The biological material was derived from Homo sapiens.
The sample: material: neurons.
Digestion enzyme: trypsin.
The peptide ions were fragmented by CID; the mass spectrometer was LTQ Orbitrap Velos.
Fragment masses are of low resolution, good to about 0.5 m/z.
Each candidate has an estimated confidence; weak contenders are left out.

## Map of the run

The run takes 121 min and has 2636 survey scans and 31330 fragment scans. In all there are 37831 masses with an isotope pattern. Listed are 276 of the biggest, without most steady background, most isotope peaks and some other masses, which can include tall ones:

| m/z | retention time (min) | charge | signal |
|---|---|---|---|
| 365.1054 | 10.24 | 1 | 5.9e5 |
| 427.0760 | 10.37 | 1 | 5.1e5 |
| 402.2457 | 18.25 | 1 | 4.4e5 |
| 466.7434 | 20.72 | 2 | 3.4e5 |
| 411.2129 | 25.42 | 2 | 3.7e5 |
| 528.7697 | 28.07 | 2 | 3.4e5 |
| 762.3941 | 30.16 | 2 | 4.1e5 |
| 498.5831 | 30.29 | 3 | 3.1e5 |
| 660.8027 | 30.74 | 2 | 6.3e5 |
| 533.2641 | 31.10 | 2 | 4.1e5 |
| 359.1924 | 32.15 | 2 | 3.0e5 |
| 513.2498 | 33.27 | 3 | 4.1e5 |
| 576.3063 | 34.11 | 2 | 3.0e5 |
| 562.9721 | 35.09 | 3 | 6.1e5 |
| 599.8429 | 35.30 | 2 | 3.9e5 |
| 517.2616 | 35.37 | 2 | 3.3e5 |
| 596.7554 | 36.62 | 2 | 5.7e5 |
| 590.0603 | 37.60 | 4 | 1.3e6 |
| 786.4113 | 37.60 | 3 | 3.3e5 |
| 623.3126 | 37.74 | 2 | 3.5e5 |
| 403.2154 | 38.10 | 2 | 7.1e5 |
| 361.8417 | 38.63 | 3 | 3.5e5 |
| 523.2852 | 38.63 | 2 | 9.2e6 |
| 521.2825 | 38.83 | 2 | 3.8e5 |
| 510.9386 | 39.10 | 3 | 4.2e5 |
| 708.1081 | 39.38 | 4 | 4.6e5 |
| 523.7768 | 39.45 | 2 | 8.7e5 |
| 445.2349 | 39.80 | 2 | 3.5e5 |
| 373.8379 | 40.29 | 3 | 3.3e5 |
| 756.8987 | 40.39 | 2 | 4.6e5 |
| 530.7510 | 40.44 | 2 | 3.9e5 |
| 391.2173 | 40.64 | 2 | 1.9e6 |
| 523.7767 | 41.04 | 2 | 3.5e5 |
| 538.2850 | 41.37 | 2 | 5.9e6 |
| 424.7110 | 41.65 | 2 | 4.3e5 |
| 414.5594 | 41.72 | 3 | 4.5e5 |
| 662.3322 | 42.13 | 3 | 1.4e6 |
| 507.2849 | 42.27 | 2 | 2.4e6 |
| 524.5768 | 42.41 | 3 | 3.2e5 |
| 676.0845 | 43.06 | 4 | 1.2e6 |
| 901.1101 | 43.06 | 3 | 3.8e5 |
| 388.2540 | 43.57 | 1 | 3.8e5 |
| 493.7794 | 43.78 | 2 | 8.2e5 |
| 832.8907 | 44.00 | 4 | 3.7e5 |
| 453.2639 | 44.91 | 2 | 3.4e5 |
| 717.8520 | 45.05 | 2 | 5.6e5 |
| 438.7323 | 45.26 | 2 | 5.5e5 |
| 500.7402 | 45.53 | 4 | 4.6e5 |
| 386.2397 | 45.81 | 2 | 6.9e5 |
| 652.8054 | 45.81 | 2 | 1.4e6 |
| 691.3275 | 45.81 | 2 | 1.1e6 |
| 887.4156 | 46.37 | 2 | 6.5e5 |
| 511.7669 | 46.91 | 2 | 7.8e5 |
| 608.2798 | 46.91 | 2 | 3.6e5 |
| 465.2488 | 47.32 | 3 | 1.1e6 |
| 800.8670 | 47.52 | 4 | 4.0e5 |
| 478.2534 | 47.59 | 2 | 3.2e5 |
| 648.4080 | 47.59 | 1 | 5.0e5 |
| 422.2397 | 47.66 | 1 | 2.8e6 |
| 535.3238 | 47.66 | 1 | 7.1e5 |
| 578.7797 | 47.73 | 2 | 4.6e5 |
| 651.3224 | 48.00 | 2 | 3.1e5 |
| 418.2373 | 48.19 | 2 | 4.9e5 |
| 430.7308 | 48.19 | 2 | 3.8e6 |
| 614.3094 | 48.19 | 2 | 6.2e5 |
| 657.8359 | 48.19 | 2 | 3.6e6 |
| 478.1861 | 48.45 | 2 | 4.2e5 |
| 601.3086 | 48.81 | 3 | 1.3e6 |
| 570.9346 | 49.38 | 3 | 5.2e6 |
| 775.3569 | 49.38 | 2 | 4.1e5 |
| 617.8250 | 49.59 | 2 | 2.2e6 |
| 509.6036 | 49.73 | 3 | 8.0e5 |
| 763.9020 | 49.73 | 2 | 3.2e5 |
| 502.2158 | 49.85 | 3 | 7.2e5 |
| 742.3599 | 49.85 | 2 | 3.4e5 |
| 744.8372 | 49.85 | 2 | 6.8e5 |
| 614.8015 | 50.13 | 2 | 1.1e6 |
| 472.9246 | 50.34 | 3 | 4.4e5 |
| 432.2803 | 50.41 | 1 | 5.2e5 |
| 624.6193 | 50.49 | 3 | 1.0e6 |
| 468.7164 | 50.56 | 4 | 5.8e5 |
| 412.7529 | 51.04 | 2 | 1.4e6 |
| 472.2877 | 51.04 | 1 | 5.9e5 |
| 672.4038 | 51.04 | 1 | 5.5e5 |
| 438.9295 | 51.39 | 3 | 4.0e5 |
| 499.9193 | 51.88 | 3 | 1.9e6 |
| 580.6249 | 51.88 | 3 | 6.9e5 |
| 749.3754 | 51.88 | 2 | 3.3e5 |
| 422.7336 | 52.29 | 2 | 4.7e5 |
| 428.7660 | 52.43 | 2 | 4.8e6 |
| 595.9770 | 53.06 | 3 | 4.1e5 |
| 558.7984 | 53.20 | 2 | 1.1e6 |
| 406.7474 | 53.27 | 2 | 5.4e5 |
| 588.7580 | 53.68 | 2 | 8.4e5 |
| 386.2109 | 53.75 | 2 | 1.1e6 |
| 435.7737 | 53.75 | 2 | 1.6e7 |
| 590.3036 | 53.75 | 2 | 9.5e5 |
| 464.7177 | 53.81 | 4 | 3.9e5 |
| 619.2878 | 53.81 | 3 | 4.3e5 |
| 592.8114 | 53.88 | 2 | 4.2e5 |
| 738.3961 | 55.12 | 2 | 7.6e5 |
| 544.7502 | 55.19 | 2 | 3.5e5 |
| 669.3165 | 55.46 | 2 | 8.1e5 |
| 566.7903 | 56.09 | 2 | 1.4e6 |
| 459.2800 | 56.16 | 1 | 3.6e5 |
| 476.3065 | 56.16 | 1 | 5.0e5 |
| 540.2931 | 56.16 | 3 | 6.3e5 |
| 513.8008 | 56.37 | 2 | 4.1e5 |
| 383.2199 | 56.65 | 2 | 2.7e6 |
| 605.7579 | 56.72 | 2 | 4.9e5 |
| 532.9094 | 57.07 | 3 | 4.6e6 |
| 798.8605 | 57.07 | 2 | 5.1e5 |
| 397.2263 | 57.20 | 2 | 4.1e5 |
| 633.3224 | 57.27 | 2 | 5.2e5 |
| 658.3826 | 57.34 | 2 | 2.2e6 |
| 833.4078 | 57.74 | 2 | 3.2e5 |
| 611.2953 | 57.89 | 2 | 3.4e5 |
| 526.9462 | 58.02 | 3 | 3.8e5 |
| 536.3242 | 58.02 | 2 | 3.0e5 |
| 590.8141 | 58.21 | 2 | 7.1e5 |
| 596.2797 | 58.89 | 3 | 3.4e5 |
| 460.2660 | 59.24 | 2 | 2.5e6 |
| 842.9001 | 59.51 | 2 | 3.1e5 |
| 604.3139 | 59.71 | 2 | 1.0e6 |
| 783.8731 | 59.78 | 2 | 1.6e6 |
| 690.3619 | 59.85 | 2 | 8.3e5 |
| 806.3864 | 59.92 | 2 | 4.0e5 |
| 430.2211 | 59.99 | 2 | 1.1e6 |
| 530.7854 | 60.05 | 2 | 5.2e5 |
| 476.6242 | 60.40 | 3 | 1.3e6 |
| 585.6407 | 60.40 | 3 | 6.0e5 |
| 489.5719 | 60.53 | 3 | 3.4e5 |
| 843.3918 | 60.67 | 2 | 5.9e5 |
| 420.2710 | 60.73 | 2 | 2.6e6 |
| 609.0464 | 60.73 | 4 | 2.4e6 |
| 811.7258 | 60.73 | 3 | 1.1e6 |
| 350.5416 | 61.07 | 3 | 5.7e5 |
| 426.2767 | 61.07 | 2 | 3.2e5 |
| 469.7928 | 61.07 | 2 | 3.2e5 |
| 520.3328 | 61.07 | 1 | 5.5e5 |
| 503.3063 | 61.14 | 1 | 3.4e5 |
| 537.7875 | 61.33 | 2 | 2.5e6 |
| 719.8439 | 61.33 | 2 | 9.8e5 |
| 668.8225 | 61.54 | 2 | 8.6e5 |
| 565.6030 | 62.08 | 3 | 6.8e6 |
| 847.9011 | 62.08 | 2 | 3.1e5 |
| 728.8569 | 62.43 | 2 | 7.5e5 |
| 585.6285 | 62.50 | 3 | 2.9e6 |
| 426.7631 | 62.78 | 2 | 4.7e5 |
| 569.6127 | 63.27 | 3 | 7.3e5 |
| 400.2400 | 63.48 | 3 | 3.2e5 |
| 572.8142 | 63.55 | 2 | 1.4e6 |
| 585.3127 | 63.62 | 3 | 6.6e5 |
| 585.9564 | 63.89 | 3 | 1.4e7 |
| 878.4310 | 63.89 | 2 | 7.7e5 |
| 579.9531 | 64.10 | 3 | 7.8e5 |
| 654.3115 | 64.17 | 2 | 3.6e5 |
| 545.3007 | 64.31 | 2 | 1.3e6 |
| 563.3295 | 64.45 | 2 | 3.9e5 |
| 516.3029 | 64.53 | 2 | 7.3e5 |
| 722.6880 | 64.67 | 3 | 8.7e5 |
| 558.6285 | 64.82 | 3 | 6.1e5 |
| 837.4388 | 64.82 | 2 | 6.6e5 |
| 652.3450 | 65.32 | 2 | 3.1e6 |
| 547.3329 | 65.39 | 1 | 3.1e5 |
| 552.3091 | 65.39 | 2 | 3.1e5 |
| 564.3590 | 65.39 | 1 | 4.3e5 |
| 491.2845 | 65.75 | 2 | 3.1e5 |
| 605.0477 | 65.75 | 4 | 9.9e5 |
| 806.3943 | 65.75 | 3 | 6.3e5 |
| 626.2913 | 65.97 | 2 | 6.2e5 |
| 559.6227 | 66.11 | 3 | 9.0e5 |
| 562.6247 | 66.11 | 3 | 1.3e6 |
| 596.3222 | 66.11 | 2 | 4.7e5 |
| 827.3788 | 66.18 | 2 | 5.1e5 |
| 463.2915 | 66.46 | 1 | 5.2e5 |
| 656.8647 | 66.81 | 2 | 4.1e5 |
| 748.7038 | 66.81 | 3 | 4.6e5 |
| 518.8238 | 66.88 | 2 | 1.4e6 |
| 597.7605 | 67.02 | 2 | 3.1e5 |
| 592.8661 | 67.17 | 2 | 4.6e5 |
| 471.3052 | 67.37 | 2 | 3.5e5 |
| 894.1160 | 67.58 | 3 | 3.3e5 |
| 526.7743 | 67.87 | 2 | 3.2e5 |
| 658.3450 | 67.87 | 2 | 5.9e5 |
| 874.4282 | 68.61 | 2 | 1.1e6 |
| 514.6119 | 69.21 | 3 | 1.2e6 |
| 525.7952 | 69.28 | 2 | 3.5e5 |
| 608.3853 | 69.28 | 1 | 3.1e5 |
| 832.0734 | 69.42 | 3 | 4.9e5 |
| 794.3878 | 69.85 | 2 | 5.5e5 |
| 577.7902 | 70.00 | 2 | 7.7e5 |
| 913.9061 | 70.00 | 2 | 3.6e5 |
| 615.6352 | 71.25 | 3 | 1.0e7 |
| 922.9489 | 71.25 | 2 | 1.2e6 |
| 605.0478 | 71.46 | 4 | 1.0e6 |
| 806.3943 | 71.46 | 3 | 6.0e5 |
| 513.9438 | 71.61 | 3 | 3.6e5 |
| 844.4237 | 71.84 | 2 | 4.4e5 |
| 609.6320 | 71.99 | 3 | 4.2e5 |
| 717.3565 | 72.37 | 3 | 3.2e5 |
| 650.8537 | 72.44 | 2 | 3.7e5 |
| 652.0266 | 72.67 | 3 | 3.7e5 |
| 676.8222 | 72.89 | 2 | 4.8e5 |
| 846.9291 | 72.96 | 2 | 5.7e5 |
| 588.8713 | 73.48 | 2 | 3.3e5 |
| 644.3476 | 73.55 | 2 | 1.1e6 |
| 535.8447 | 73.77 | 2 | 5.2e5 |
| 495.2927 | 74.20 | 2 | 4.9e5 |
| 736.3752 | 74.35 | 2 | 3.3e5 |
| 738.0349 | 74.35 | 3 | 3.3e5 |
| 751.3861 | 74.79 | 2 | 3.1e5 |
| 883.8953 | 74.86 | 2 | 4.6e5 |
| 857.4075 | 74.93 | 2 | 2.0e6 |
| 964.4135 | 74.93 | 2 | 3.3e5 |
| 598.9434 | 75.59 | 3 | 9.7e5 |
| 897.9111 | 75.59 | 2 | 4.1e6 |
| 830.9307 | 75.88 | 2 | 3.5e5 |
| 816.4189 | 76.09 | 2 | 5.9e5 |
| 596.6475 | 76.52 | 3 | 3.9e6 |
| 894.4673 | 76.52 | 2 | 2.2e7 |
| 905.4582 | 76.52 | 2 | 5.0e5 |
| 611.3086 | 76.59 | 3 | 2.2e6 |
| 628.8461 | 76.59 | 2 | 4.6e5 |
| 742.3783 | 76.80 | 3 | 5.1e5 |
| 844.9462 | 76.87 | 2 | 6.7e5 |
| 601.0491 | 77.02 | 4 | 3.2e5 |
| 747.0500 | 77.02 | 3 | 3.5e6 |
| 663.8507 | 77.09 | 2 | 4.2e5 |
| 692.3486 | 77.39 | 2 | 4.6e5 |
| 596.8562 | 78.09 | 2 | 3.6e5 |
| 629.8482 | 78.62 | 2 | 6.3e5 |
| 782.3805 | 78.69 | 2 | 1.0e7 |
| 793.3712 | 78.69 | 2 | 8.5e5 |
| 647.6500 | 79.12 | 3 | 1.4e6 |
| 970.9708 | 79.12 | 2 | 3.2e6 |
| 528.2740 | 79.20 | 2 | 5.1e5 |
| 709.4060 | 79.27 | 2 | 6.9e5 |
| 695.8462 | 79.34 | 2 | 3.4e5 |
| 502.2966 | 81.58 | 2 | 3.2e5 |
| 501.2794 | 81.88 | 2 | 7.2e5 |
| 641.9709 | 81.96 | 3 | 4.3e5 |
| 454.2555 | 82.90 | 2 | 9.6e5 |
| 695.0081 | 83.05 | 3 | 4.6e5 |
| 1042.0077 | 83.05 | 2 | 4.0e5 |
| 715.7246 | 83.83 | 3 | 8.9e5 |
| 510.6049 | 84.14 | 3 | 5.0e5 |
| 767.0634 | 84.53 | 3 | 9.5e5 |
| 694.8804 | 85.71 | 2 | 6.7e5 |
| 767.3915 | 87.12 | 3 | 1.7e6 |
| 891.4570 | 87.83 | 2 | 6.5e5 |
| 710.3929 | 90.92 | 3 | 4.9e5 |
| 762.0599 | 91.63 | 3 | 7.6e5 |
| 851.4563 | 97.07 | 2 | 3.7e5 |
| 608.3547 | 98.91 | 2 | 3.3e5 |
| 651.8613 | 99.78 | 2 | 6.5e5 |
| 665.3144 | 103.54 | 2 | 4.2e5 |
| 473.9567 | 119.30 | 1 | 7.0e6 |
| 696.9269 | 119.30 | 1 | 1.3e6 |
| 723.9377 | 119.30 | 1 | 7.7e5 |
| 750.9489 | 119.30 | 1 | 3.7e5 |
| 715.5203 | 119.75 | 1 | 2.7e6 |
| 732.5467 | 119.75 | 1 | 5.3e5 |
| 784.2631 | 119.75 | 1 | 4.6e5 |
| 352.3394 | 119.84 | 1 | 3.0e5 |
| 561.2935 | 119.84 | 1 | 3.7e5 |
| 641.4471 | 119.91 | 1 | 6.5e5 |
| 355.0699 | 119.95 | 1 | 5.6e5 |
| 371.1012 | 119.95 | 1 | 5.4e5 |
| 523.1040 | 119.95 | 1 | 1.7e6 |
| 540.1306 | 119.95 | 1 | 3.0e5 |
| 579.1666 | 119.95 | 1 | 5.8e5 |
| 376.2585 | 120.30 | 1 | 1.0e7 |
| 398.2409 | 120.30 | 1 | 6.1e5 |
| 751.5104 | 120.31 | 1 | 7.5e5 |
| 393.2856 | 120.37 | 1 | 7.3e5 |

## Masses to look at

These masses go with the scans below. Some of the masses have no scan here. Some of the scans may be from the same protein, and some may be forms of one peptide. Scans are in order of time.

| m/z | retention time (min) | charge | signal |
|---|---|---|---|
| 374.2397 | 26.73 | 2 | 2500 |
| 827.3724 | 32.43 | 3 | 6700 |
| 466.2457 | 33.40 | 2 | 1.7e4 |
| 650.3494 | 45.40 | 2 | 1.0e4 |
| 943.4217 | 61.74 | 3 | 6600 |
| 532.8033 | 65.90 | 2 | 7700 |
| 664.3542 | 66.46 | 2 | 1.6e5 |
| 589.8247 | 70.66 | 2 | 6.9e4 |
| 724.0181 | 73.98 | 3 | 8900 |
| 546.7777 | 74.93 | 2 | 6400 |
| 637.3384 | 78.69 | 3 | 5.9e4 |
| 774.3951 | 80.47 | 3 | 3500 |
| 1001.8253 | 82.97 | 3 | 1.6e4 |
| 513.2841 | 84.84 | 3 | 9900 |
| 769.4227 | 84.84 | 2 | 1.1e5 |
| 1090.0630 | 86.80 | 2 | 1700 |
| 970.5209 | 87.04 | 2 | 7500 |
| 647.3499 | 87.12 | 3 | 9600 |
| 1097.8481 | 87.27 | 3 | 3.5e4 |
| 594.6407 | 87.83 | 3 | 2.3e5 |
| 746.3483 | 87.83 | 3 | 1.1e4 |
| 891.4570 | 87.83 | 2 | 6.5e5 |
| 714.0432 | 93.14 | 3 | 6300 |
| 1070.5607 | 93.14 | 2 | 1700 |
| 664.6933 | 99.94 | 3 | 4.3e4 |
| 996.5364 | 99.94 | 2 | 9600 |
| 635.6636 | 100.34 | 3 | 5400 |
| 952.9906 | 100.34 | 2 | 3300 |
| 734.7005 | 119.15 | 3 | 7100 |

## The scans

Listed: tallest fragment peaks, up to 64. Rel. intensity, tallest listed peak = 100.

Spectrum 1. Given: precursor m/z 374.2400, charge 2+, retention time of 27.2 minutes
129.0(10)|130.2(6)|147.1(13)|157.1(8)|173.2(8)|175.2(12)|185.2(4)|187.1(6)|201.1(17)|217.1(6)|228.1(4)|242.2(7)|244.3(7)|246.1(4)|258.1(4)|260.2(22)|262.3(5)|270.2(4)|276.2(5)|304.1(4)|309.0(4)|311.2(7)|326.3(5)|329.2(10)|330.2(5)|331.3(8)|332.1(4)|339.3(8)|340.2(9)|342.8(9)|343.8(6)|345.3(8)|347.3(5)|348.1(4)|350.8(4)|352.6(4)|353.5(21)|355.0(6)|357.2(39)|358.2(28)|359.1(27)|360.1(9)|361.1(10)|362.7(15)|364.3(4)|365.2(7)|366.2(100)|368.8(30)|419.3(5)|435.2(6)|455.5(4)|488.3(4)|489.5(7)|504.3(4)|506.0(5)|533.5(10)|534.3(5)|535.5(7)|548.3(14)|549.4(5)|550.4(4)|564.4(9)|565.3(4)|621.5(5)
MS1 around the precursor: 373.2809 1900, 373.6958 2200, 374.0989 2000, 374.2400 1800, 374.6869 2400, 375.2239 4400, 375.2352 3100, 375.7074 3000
Fragment assignments:
147.1: y1
419.3: y4
242.2: b2
329.2: b3
129.0: y1-H2O
217.1: y2-NH3
345.3: y3-NH3
488.3: y5-H2O
311.2: b3-H2O
366.2: prec-NH3^2+
Proposed peptide: KLSGKSK
Reliability: 90%
Next best: none
Protein: Regulator of G-protein signaling 12 (RGS12, O14924)

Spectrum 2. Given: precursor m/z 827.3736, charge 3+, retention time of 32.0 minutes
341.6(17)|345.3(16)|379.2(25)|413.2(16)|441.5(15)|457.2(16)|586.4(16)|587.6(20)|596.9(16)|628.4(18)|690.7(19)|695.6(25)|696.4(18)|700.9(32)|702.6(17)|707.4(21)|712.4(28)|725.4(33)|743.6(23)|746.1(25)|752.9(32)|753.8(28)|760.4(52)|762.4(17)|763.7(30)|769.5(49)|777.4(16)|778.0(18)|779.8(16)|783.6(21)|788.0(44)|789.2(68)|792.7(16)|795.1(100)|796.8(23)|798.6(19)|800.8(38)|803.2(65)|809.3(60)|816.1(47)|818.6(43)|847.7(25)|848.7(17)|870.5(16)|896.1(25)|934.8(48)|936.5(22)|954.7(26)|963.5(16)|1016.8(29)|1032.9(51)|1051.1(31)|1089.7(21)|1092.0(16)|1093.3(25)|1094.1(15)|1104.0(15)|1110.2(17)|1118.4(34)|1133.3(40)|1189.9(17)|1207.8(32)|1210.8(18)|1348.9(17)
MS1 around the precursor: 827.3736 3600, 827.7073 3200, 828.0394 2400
Fragment assignments:
345.3: y3
760.4: y7
847.7: y8
934.8: y9
1207.8: y12
1089.7: y22^2+
1133.3: y23^2+
586.4: b6
743.6: y7-NH3
628.4: b13-H2O^2+
1110.2: b23-H2O^2+
848.7: y8 isotope
Proposed peptide: SKSPADSGNDQDAN(+0.98)GTSSSQLSTPK
Reliability: 65%
Next best: SKSPADSGN(+0.98)DQDANGTSSSQLSTPK (5%); anything else (30%)
Protein: Neuronal migration protein doublecortin (DCX, O43602), if the peptide is right

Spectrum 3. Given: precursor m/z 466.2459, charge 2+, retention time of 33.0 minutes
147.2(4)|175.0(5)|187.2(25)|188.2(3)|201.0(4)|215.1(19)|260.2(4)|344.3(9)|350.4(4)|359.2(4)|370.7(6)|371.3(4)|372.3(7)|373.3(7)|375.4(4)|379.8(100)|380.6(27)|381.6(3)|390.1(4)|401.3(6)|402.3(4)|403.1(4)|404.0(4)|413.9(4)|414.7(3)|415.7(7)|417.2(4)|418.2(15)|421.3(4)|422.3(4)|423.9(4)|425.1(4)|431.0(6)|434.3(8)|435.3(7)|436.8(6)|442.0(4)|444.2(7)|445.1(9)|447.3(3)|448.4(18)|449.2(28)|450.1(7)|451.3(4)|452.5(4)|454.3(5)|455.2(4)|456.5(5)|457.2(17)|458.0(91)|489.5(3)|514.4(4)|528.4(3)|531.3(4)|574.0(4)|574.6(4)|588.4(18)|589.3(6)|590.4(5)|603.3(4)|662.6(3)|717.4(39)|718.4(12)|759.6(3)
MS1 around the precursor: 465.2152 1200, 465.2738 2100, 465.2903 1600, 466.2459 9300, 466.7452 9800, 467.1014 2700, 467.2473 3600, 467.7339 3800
Fragment assignments:
418.2: y3
531.3: y4
588.4: y5
717.4: y6
215.1: b2
344.3: b3
401.3: b4
187.2: a2
457.2: prec-H2O^2+
589.3: y5 isotope
718.4: y6 isotope
Proposed peptide: TLEGIQDR
Reliability: 99%
Next best: none
Protein: Acyl carrier protein, mitochondrial (NDUFAB1, O14561)

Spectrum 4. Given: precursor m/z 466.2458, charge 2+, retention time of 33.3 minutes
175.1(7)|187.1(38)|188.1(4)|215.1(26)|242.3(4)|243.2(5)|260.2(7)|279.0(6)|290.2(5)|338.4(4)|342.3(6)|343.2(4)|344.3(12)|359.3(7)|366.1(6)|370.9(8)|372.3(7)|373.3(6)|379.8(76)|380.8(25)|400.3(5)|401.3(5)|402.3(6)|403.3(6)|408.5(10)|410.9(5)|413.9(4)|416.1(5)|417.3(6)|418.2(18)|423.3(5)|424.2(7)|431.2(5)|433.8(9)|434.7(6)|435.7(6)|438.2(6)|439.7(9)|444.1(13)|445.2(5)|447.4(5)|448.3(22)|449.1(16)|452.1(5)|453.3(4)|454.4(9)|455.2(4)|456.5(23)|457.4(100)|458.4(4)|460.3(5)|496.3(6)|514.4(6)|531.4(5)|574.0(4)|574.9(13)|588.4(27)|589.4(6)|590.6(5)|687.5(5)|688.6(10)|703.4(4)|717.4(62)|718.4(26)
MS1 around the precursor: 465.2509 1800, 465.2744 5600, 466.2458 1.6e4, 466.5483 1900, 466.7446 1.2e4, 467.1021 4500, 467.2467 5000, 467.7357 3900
Same precursor as scan 3 and at about the same time. The peaks in common include that scan's b2, b3, y3, y4, y5 and y6.
Fragment assignments:
175.1: y1
290.2: y2
418.2: y3
531.4: y4
588.4: y5
717.4: y6
215.1: b2
344.3: b3
400.3: y3-H2O
496.3: b5-H2O
187.1: a2
457.4: prec-H2O^2+
589.4: y5 isotope
718.4: y6 isotope
Proposed peptide: TLEGIQDR
Reliability: 99%
Next best: none
Protein: Acyl carrier protein, mitochondrial (NDUFAB1, O14561)

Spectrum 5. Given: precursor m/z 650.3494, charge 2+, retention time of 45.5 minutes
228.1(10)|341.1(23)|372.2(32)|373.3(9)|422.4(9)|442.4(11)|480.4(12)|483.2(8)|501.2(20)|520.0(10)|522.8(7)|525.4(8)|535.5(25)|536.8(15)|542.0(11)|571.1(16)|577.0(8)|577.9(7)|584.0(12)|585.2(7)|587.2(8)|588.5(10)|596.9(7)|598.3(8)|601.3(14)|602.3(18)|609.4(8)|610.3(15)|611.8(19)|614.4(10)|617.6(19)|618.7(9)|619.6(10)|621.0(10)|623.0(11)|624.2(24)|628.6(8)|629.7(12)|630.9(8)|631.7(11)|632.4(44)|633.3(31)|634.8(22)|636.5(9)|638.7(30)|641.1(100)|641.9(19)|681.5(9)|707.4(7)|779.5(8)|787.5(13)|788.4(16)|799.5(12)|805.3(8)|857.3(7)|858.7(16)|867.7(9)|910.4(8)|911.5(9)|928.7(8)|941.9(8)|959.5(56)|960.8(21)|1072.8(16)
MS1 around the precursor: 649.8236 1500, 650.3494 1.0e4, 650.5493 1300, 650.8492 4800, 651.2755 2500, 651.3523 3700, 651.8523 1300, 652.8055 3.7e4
Fragment assignments:
372.2: y3
501.2: y4
602.3: y5
787.5: y7
959.5: y9
480.4: y9^2+
536.8: y10^2+
228.1: b2
341.1: b3
442.4: b4
799.5: b8
928.7: b9
483.2: y4-H2O
609.4: b6-H2O
610.3: b6-NH3
910.4: b9-H2O
911.5: b9-NH3
641.1: prec-H2O^2+
373.3: y3 isotope
Proposed peptide: NLITANATEPQK
Reliability: 99%
Next best: none
Protein: FXYD domain-containing ion transport regulator 6 (FXYD6, Q9H0Q3)

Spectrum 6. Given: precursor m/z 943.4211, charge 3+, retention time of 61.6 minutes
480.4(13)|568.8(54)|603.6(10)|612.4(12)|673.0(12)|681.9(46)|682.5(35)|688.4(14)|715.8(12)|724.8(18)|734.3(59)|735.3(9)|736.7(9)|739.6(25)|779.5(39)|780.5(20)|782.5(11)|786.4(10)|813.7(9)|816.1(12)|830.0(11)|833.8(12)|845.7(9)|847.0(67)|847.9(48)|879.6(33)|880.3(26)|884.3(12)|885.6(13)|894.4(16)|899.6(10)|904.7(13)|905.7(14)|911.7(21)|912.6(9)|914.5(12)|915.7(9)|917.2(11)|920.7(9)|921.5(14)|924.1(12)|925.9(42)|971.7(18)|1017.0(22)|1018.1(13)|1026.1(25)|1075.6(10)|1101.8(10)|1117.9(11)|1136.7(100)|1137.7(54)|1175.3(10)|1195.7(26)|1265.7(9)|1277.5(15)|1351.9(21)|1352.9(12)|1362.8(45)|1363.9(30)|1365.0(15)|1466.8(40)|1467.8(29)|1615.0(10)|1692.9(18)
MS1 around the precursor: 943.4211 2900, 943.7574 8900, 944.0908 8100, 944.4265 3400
Fragment assignments:
1136.7: y9
568.8: y9^2+
1265.7: y10
1362.8: y11
681.9: y11^2+
739.6: y12^2+
1175.3: y19^2+
480.4: b4
779.5: b7
1351.9: b11
1466.8: b12
734.3: b12^2+
782.5: b13^2+
1692.9: b14
847.0: b14^2+
1195.7: b20^2+
1277.5: b21^2+
780.5: b7 isotope
1137.7: y9 isotope
1352.9: b11 isotope
1363.9: y11 isotope
1467.8: b12 isotope
Proposed peptide: RPPEPTTPW(+31.99)QEDPEPEDENLYEK
Reliability: 35%
Next best: anything else (65%)
Protein: NADH dehydrogenase [ubiquinone] 1 beta subcomplex subunit 11, mitochondrial (NDUFB11, Q9NX14), if the peptide is right

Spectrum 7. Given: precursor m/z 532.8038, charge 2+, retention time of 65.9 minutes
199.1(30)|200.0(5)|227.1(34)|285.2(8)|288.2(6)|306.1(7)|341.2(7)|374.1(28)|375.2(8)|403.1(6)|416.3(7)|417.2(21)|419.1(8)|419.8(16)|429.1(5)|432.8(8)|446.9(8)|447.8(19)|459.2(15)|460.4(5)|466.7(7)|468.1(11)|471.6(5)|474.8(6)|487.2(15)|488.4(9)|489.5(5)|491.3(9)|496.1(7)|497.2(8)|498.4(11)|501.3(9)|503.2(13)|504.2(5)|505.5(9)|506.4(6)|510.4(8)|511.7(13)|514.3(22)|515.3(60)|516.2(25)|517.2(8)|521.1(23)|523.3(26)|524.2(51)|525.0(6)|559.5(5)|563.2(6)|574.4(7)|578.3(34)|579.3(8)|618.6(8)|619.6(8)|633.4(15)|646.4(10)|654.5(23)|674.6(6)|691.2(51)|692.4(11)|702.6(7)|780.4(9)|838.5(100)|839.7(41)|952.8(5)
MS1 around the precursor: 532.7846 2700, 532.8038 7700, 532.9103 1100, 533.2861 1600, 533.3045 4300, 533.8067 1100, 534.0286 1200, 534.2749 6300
Fragment assignments:
491.3: y4
578.3: y5
691.2: y6
838.5: y7
419.8: y7^2+
227.1: b2
374.1: b3
487.2: b4
574.4: b5
199.1: a2
524.2: prec-H2O^2+
375.2: b3 isotope
579.3: y5 isotope
839.7: y7 isotope
Proposed peptide: IIFLSDQTK
Reliability: 95%
Next best: none
Protein: Single-stranded DNA-binding protein, mitochondrial (SSBP1, Q04837)

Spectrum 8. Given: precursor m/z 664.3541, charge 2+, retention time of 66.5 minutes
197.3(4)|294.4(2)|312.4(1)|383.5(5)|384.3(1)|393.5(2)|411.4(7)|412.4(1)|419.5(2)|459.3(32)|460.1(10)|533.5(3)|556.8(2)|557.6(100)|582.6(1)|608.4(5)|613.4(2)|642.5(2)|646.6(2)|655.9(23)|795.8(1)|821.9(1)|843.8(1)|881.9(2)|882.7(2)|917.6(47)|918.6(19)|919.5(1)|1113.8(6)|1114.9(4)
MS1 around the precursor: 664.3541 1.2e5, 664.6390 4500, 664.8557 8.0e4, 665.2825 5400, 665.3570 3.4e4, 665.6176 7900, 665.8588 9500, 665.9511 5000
Fragment assignments:
533.5: y4
917.6: y8
459.3: y8^2+
1113.8: y10
557.6: y10^2+
312.4: b3
411.4: b4
197.3: b2-H2O
294.4: b3-H2O
393.5: b4-H2O
383.5: a4
412.4: b4 isotope
918.6: y8 isotope
1114.9: y10 isotope
Proposed peptide: LTPVPASENPFR
Reliability: 85%
Next best: anything else (15%)
Protein: Guanine nucleotide-binding protein G(I)/G(S)/G(O) subunit gamma-2 (GNG2, P59768)

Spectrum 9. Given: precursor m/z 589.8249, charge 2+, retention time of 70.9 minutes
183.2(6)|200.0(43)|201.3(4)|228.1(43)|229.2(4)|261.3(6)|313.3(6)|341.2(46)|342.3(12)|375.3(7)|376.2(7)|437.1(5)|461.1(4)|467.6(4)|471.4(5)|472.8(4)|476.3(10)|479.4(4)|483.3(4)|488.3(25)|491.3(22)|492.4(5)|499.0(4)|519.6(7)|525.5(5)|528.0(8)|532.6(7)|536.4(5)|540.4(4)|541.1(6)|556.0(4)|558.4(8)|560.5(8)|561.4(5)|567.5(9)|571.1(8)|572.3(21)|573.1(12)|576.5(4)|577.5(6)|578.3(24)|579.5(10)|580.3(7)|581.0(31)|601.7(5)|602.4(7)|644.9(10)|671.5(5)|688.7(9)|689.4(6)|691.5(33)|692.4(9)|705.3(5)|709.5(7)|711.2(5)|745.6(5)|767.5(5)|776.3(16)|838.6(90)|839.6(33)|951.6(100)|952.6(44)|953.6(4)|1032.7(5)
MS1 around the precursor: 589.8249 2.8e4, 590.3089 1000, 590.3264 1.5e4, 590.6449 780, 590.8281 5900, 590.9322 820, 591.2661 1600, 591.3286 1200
Against scan 7, this peptide measures about 114.04 Da heavier. The peaks in common include scan 7's y4, y5, y6 and y7. Shifted by that mass, divided by the ion's charge: scan 7's b2 to 341.2 (b3 here), b3 to 488.3 (b4 here), b5 to 688.7 (b6 here), y7^2+ to 476.3 (y8^2+ here).
Fragment assignments:
491.3: y4
578.3: y5
691.5: y6
838.6: y7
951.6: y8
476.3: y8^2+
228.1: b2
341.2: b3
488.3: b4
688.7: b6
1032.7: b9
560.5: y5-H2O
471.4: b4-NH3
671.5: b6-NH3
200.0: a2
313.3: a3
581.0: prec-H2O^2+
492.4: y4 isotope
579.5: y5 isotope
692.4: y6 isotope
839.6: y7 isotope
952.6: y8 isotope
Proposed peptide: NIIFLSDQTK
Reliability: 99%
Next best: none
Protein: Single-stranded DNA-binding protein, mitochondrial (SSBP1, Q04837)

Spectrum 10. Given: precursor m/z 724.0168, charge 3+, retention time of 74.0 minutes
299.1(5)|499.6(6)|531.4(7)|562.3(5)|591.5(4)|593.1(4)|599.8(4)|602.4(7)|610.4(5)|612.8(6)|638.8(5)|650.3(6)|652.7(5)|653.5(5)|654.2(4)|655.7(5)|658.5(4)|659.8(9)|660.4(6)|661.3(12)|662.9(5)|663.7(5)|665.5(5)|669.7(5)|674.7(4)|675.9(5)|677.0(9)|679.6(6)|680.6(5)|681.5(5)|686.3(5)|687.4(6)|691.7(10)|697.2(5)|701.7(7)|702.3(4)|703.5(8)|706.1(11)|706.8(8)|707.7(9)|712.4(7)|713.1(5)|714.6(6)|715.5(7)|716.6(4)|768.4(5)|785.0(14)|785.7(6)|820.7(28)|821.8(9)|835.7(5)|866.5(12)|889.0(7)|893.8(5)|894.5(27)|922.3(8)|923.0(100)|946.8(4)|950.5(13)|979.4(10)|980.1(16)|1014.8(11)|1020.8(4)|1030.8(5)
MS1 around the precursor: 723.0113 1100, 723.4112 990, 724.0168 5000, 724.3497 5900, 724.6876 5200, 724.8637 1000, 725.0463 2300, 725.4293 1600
Fragment assignments:
650.3: y6
659.8: y13^2+
785.0: y15^2+
820.7: y16^2+
1014.8: y20^2+
677.0: y20^3+
531.4: b6
602.4: b7
687.4: b15^2+
979.4: y9-NH3 or y19^2+
Proposed peptide: AAALGFASYGAHGAQFPDAYGK
Reliability: 99%
Next best: none
Protein: Transmembrane protein 256 (TMEM256, Q8N2U0)

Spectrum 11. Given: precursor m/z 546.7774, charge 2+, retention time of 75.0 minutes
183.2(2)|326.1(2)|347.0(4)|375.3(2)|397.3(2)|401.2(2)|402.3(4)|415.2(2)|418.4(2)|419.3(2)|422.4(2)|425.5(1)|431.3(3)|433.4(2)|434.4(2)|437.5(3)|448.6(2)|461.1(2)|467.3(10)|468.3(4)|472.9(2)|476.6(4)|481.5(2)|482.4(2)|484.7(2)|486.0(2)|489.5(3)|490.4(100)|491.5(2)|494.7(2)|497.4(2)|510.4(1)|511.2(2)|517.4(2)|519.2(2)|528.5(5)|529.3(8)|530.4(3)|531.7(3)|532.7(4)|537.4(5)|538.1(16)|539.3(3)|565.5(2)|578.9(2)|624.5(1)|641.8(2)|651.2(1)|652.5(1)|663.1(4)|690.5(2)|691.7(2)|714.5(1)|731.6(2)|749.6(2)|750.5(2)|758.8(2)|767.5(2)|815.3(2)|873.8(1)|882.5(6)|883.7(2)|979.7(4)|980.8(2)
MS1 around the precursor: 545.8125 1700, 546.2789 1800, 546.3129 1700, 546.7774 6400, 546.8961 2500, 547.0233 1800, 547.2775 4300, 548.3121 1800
Fragment assignments: nothing assigned
Proposed peptide: no reliable match

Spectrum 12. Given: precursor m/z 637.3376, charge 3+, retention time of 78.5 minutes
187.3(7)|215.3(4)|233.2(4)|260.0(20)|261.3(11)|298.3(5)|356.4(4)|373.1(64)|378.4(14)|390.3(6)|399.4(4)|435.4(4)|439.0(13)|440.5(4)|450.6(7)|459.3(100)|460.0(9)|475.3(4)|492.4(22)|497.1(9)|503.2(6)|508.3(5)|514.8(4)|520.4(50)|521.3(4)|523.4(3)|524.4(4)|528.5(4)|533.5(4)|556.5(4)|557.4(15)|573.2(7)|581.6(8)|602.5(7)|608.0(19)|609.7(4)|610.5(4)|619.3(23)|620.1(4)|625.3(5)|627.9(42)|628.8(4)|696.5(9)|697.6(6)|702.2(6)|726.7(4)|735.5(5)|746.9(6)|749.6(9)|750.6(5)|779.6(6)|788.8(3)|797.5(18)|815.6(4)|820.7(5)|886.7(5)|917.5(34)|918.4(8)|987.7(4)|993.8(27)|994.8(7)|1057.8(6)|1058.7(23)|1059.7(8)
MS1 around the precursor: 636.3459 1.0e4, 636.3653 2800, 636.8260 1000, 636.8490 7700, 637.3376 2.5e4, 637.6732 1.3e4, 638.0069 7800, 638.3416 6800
Against scan 8, this peptide measures about 582.30 Da heavier. Recurring here: scan 8's y4, y8, y8^2+ and y10^2+. Shifted by that mass: that scan's b4 to 993.8 (b9 here).
Fragment assignments:
533.5: y4
749.6: y6
917.5: y8
459.3: y8^2+
557.4: y10^2+
608.0: y11^2+
373.1: b3
696.5: b6
797.5: b7
993.8: b9
497.1: b9^2+
581.6: b11^2+
779.6: b7-H2O
439.0: b8-H2O^2+
750.6: y6 isotope
918.4: y8 isotope
994.8: b9 isotope
Proposed peptide: KEDPLLTPVPASENPFR
Reliability: 99%
Next best: none
Protein: Guanine nucleotide-binding protein G(I)/G(S)/G(O) subunit gamma-2 (GNG2, P59768)

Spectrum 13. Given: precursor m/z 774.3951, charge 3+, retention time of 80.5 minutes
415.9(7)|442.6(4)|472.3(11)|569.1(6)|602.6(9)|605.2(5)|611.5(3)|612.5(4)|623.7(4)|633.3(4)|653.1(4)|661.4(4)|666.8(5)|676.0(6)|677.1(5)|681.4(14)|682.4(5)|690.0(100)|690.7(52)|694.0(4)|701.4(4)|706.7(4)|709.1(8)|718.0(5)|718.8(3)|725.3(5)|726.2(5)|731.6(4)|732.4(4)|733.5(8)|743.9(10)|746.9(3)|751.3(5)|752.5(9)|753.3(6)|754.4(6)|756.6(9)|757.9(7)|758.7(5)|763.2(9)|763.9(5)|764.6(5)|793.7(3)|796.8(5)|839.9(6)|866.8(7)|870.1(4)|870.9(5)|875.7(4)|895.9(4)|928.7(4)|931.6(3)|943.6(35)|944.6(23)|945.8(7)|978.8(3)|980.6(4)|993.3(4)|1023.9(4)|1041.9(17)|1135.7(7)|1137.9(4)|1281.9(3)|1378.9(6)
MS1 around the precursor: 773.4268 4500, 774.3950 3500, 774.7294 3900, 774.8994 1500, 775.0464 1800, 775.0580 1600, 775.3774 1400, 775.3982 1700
Fragment assignments:
733.5: b7
928.7: b17^2+
472.3: y7^2+ or b9^2+
690.0: y11^2+ or b13^2+
943.6: y7 or b9
Proposed peptide: SRPATGYPLPPQIFNESQYR
Reliability: 99%
Next best: none
Protein: Adapter SH3BGRL (SH3BGRL, O75368)

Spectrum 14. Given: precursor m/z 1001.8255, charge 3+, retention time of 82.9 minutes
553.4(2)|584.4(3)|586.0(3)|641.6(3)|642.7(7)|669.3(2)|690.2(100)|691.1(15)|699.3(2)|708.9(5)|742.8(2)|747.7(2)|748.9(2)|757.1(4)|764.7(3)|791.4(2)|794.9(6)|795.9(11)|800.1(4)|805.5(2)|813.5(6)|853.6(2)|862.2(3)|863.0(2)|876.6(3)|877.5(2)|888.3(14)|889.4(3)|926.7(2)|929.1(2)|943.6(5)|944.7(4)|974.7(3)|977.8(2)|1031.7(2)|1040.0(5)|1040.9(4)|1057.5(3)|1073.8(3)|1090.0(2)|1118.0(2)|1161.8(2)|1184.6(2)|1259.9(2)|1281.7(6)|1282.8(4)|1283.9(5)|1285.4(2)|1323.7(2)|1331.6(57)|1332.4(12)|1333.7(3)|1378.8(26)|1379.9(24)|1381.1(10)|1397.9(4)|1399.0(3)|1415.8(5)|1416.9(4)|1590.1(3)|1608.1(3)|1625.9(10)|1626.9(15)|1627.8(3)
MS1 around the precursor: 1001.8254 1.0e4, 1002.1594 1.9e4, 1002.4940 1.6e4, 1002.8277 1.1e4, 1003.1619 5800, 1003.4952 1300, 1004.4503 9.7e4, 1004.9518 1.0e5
Fragment assignments:
553.4: y4
943.6: y7
1184.6: y9
1281.7: y10
641.6: y10^2+
1378.8: y11
690.2: y11^2+
876.6: y14^2+
1331.6: y23^2+
888.3: y23^3+
1381.1: y24^2+
926.7: b8
1415.8: b13
757.1: b14^2+
1625.9: b15
813.5: b15^2+
862.2: b16^2+
974.7: b18^2+
1333.7: b24^2+
944.7: y7 isotope
1379.9: y11 isotope
1416.9: b13 isotope
Proposed peptide: ENVPENSRPATGYPLPPQIFNESQYR
Reliability: 99%
Next best: none
Protein: Adapter SH3BGRL (SH3BGRL, O75368)

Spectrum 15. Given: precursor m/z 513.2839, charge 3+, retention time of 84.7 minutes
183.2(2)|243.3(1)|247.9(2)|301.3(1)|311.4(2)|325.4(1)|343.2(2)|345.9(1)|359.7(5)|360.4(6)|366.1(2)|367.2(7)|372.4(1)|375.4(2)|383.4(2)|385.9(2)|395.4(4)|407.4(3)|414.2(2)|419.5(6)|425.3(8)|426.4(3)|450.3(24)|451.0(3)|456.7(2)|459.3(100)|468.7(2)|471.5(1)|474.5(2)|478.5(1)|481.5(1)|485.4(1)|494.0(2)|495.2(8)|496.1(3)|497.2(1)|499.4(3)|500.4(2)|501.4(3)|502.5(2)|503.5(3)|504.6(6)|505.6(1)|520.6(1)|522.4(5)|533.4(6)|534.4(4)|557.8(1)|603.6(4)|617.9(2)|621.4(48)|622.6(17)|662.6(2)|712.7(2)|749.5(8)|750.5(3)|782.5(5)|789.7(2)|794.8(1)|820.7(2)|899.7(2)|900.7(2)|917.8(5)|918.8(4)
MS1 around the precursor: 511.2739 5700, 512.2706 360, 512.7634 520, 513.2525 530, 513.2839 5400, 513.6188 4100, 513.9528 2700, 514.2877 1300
Relative to scan 8, this peptide measures about 210.14 Da heavier. Shared peaks include scan 8's y4 and y8^2+. Shifted by that mass: that scan's b3 to 522.4 (b5 here), b4 to 621.4 (b6 here).
Fragment assignments:
419.5: y3
533.4: y4
749.5: y6
375.4: y6^2+
459.3: y8^2+
425.3: b4
522.4: b5
621.4: b6
789.7: b8
395.4: b8^2+
503.5: b10^2+
450.3: y8-H2O^2+
407.4: b4-H2O
495.2: b10-NH3^2+
426.4: b4 isotope
622.6: b6 isotope
750.5: y6 isotope
Proposed peptide: PLLTPVPASENPFR
Reliability: 99%
Next best: none
Protein: Guanine nucleotide-binding protein G(I)/G(S)/G(O) subunit gamma-2 (GNG2, P59768)

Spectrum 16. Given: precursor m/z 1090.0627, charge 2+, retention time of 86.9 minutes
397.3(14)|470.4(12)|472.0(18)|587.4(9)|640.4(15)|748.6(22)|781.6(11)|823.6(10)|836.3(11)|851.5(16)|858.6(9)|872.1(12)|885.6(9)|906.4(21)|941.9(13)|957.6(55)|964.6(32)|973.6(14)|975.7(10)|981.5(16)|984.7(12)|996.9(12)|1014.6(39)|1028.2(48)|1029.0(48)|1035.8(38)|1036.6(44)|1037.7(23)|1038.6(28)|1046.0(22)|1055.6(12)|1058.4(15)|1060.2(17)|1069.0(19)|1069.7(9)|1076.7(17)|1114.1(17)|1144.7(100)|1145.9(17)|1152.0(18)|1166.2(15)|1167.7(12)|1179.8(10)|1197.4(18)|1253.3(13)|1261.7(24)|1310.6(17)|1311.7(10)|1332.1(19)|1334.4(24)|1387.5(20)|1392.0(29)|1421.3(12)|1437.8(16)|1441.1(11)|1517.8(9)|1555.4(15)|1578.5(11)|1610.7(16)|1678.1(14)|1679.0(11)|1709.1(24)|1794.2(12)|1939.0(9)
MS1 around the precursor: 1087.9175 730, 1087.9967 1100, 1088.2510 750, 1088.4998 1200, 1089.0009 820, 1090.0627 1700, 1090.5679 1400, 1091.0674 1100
Fragment assignments:
1144.7: y11
1678.1: y16
851.5: b7
964.6: b8
1035.8: b9
1261.7: b11
1310.6: y13-H2O
1036.6: b19-H2O^2+
823.6: a7
1145.9: y11 isotope
1311.7: y13-H2O isotope
1679.0: y16 isotope
Proposed peptide: LKPYVSYLAPESEETPLTAA
Reliability: 85%
Next best: anything else (15%)
Protein: Large ribosomal subunit protein mL41 (MRPL41, Q8IXM3)

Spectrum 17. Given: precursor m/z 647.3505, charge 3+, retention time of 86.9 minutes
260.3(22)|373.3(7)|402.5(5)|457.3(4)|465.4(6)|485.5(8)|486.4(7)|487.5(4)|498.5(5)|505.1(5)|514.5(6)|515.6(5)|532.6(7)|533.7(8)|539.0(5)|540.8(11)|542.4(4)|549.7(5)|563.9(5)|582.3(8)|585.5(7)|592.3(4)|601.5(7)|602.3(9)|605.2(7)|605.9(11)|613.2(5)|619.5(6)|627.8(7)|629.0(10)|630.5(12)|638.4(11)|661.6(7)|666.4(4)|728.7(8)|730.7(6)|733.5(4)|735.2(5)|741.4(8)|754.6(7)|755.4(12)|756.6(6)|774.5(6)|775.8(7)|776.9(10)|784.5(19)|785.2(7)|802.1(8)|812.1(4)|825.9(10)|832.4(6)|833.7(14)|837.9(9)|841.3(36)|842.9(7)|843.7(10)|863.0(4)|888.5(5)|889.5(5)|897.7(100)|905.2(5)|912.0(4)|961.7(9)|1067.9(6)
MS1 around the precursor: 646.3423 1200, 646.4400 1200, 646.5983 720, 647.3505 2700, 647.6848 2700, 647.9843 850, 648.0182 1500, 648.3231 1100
Fragment assignments:
260.3: y2
373.3: y3
601.5: y5
843.7: y7
485.5: b9^2+
605.9: b11^2+
735.2: b13^2+
784.5: b14^2+
841.3: b15^2+
897.7: b16^2+
Proposed peptide: KLEDQLQGGQLEEVILQ
Reliability: 99%
Next best: none
Protein: NADH dehydrogenase [ubiquinone] 1 alpha subcomplex subunit 5 (NDUFA5, Q16718)

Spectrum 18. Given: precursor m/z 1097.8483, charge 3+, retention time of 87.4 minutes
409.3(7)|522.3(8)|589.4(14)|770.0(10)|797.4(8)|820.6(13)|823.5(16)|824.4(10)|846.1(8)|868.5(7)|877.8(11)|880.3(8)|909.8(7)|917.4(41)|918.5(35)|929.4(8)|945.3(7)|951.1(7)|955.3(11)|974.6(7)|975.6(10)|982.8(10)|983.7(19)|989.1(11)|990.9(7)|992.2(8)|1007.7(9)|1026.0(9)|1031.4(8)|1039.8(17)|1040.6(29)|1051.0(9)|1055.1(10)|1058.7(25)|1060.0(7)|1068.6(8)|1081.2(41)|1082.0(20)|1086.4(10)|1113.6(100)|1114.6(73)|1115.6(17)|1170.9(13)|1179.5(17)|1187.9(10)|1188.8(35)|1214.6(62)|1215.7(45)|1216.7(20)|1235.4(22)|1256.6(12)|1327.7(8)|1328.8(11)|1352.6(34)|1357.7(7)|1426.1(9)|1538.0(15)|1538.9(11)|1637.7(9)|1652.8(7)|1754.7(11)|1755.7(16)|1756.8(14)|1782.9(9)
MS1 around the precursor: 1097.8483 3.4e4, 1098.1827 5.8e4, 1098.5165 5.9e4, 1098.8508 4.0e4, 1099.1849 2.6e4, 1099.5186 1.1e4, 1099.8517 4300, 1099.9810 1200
Fragment assignments:
917.4: y8
1113.6: y10
1214.6: y11
1327.7: y12
1538.0: y14
1652.8: y15
1060.0: y19^2+
1235.4: y22^2+
1352.6: y24^2+
1426.1: y25^2+
951.1: y25^3+
589.4: b6
823.5: b8
1754.7: b16
1039.8: b19^2+
1081.2: b20-H2O^2+
820.6: y7 or b15^2+
877.8: b25^3+ or b16^2+
1179.5: b22-H2O^2+ or b22-NH3^2+
824.4: b8 isotope
1114.6: y10 isotope
1215.7: y11 isotope
1538.9: y14 isotope
Proposed peptide: AAADLM(+15.99)AYC(+47.98)EAHAKEDPLLTPVPASENPFR
Reliability: 40%
Next best: anything else (60%)
Protein: Guanine nucleotide-binding protein G(I)/G(S)/G(O) subunit gamma-2 (GNG2, P59768), if the peptide is right

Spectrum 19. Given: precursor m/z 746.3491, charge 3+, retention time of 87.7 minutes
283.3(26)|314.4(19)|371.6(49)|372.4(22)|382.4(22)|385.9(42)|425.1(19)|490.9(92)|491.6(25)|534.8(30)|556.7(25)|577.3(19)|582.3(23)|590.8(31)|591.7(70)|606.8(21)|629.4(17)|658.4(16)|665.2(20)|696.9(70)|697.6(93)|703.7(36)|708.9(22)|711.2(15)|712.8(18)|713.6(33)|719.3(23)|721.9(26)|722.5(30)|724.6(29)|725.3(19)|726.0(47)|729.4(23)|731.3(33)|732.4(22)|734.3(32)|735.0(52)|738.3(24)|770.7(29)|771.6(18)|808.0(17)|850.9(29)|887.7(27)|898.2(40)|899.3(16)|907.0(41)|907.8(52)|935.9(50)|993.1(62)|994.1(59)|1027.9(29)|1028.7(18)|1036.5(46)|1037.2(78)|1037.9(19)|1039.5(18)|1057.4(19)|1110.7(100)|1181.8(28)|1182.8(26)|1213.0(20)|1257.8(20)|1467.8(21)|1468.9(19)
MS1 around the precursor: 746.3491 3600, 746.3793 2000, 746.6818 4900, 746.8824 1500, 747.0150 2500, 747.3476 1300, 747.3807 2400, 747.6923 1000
Fragment assignments:
425.1: y4
1057.4: y10
1467.8: y14
385.9: b6^2+
490.9: b8^2+
590.8: b10^2+
850.9: b15^2+
907.0: b16^2+
935.9: b17^2+
993.1: b18^2+
1036.5: b19^2+
696.9: b12-H2O^2+
1468.9: y14 isotope
Proposed peptide: HKDLYLPLSLDDSDSLGDSM(+15.99)
Reliability: 90%
Next best: none
Protein: Neuronal migration protein doublecortin (DCX, O43602)

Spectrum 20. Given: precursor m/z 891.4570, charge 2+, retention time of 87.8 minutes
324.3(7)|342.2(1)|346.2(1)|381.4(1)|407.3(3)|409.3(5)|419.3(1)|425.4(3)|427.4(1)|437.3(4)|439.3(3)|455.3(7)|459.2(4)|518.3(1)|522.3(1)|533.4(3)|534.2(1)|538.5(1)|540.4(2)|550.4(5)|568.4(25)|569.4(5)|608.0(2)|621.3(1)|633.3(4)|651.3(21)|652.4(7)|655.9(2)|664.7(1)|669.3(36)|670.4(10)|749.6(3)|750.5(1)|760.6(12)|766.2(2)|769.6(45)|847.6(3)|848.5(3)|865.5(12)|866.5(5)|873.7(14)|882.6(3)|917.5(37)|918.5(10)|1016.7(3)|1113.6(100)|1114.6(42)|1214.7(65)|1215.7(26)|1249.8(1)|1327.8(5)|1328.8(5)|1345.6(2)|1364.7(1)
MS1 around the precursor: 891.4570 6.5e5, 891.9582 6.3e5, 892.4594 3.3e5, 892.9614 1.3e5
Against scan 12, this peptide measures about 128.09 Da lighter. The peaks in common include scan 12's y4, y8, y8^2+ and y11^2+. Moved by the same mass: scan 12's b6 to 568.4 (b5 here), b7 to 669.3 (b6 here), b9 to 865.5 (b8 here).
Fragment assignments:
419.3: y3
533.4: y4
917.5: y8
459.2: y8^2+
1016.7: y9
1113.6: y10
1214.7: y11
608.0: y11^2+
1327.8: y12
769.6: y14^2+
342.2: b3
455.3: b4
568.4: b5
669.3: b6
865.5: b8
760.6: y14-H2O^2+
324.3: b3-H2O
437.3: b4-H2O
550.4: b5-H2O
651.3: b6-H2O
847.6: b8-H2O
882.6: prec-H2O^2+
569.4: b5 isotope
670.4: b6 isotope
866.5: b8 isotope
918.5: y8 isotope
1114.6: y10 isotope
1215.7: y11 isotope
1328.8: y12 isotope
Proposed peptide: EDPLLTPVPASENPFR
Reliability: 99%
Next best: none
Protein: Guanine nucleotide-binding protein G(I)/G(S)/G(O) subunit gamma-2 (GNG2, P59768)

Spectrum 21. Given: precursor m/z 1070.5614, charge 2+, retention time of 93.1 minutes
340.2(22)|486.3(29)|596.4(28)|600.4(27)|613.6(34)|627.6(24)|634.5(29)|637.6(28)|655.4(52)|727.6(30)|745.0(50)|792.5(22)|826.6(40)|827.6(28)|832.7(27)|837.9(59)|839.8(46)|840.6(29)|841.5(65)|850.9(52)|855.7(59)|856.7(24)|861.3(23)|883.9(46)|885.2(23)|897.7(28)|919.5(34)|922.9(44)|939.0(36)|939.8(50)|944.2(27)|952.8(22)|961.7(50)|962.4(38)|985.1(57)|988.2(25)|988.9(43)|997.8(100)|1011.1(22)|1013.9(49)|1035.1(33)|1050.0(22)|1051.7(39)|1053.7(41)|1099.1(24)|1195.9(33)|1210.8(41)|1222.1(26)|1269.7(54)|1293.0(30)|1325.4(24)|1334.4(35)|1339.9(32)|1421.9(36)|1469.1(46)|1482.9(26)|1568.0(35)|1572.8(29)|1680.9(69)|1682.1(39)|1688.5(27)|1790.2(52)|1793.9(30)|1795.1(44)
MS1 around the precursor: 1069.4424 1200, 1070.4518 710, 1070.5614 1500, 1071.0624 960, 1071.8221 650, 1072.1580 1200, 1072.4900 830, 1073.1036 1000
Fragment assignments:
486.3: b4
727.6: b6
855.7: b7
1210.8: b11
1339.9: b12
1469.1: b13
1568.0: b14
1680.9: b15
1793.9: b16
897.7: b16^2+
961.7: b17^2+
596.4: b5-H2O
856.7: b7 isotope
1682.1: b15 isotope
Proposed peptide: KLEDQLQGGQLEEVILQAE
Reliability: 99%
Next best: none
Protein: NADH dehydrogenase [ubiquinone] 1 alpha subcomplex subunit 5 (NDUFA5, Q16718)

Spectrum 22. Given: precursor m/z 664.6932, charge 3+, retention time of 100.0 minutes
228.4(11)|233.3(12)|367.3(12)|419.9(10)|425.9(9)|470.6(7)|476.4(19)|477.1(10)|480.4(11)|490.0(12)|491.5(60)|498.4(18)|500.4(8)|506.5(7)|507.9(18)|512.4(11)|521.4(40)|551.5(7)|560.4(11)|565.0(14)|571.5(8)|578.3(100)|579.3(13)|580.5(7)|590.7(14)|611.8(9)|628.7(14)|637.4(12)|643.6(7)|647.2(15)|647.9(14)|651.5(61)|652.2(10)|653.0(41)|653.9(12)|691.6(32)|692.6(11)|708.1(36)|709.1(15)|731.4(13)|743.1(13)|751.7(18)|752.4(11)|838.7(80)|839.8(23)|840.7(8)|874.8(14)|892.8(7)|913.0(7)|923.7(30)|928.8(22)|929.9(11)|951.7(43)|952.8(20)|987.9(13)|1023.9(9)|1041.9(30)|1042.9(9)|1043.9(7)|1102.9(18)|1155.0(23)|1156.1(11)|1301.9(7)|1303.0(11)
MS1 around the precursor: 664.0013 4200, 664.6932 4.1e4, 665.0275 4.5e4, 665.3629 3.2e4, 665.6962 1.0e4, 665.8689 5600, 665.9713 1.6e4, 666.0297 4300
Compared with scan 9, the neutral mass is about 813.42 Da heavier. The peaks in common include that scan's y4, y6, y7 and y8. Moved by the same mass: that scan's b2 to 1041.9 (b10 here), b3 to 1155.0 (b11 here), b4 to 1301.9 (b12 here).
Fragment assignments:
491.5: y4
691.6: y6
838.7: y7
951.7: y8
628.7: b6
928.8: b9
1041.9: b10
521.4: b10^2+
1155.0: b11
578.3: b11^2+
1301.9: b12
651.5: b12^2+
708.1: b13^2+
751.7: b14^2+
923.7: b17^2+
560.4: y5-H2O
692.6: y6 isotope
839.8: y7 isotope
929.9: b9 isotope
952.8: y8 isotope
1042.9: b10 isotope
1156.1: b11 isotope
Proposed peptide: QATTIIADNIIFLSDQTK
Reliability: 90%
Next best: none
Protein: Single-stranded DNA-binding protein, mitochondrial (SSBP1, Q04837)

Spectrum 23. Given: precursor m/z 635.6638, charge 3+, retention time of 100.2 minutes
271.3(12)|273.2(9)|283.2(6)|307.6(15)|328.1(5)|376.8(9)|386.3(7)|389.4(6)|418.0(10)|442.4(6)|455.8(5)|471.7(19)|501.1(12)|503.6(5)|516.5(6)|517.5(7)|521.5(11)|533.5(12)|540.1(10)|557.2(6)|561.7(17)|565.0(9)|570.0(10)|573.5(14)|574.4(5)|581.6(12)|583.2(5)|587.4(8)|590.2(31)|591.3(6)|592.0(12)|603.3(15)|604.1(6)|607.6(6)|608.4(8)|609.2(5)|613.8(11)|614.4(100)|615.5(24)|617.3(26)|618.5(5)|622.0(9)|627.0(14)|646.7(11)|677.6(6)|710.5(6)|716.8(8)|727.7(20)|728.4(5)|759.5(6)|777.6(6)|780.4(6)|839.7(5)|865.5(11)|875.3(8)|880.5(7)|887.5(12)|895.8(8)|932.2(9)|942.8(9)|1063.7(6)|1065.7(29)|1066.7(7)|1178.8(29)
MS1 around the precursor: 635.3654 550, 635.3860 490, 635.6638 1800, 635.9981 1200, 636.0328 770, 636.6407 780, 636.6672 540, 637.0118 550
Fragment assignments:
590.2: y10^2+
646.7: y11^2+
592.0: b11^2+
Proposed peptide: NNLSLAILTLEM(+15.99)TGDQR
Reliability: 90%
Next best: none
Protein: Coagulation factor VIII (F8, P00451)

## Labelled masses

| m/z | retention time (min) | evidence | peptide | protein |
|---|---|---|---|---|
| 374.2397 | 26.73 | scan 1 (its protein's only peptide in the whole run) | KLSGKSK | RGS12 (rests on one peptide) |
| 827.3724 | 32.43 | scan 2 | SKSPADSGNDQDAN(+0.98)GTSSSQLSTPK (uncertain) | DCX, if the peptide is right |
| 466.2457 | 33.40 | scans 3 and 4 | TLEGIQDR | NDUFAB1 |
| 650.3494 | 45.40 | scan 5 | NLITANATEPQK | FXYD6 |
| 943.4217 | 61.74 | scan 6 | RPPEPTTPW(+31.99)QEDPEPEDENLYEK (only a guess) | NDUFB11, if the peptide is right |
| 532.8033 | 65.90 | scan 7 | IIFLSDQTK | SSBP1 |
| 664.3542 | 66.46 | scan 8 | LTPVPASENPFR | GNG2 |
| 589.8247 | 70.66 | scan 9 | NIIFLSDQTK | SSBP1 |
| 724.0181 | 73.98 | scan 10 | AAALGFASYGAHGAQFPDAYGK | TMEM256 |
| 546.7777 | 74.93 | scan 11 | unassigned | - |
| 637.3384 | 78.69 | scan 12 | KEDPLLTPVPASENPFR | GNG2 |
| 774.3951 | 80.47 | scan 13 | SRPATGYPLPPQIFNESQYR | SH3BGRL |
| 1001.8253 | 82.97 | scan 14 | ENVPENSRPATGYPLPPQIFNESQYR | SH3BGRL |
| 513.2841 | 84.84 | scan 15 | PLLTPVPASENPFR | GNG2 |
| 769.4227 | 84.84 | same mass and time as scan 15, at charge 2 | PLLTPVPASENPFR | GNG2 |
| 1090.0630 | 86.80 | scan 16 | LKPYVSYLAPESEETPLTAA | MRPL41 |
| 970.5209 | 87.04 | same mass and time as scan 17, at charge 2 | KLEDQLQGGQLEEVILQ | NDUFA5 |
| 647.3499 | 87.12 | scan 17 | KLEDQLQGGQLEEVILQ | NDUFA5 |
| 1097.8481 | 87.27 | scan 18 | AAADLM(+15.99)AYC(+47.98)EAHAKEDPLLTPVPASENPFR (only a guess) | GNG2, if the peptide is right |
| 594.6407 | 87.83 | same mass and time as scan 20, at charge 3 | EDPLLTPVPASENPFR | GNG2 |
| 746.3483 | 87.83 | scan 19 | HKDLYLPLSLDDSDSLGDSM(+15.99) | DCX |
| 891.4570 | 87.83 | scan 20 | EDPLLTPVPASENPFR | GNG2 |
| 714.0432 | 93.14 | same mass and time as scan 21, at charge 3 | KLEDQLQGGQLEEVILQAE | NDUFA5 |
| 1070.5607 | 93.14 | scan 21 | KLEDQLQGGQLEEVILQAE | NDUFA5 |
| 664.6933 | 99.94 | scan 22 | QATTIIADNIIFLSDQTK | SSBP1 |
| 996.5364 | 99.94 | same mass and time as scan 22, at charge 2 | QATTIIADNIIFLSDQTK | SSBP1 |
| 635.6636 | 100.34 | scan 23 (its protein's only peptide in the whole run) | NNLSLAILTLEM(+15.99)TGDQR | F8 (rests on one peptide) |
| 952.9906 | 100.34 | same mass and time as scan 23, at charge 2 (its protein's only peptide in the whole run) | NNLSLAILTLEM(+15.99)TGDQR | F8 (rests on one peptide) |
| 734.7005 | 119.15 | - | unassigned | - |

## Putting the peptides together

- Scans 7, 9 and 22: 3 peptides of Single-stranded DNA-binding protein, mitochondrial (SSBP1, Q04837). These scans cover residues 128-145 of its 148 residues.
- Scans 8, 12, 15 and 20: 4 peptides of Guanine nucleotide-binding protein G(I)/G(S)/G(O) subunit gamma-2 (GNG2, P59768). These scans cover residues 46-62 of its 71 residues. Scan 18 may belong here too.
- Scans 13 and 14: 2 peptides of Adapter SH3BGRL (SH3BGRL, O75368). These scans cover residues 51-76 of its 114 residues.
- Scans 17 and 21: 2 peptides of NADH dehydrogenase [ubiquinone] 1 alpha subcomplex subunit 5 (NDUFA5, Q16718). These scans cover residues 67-85 of its 116 residues.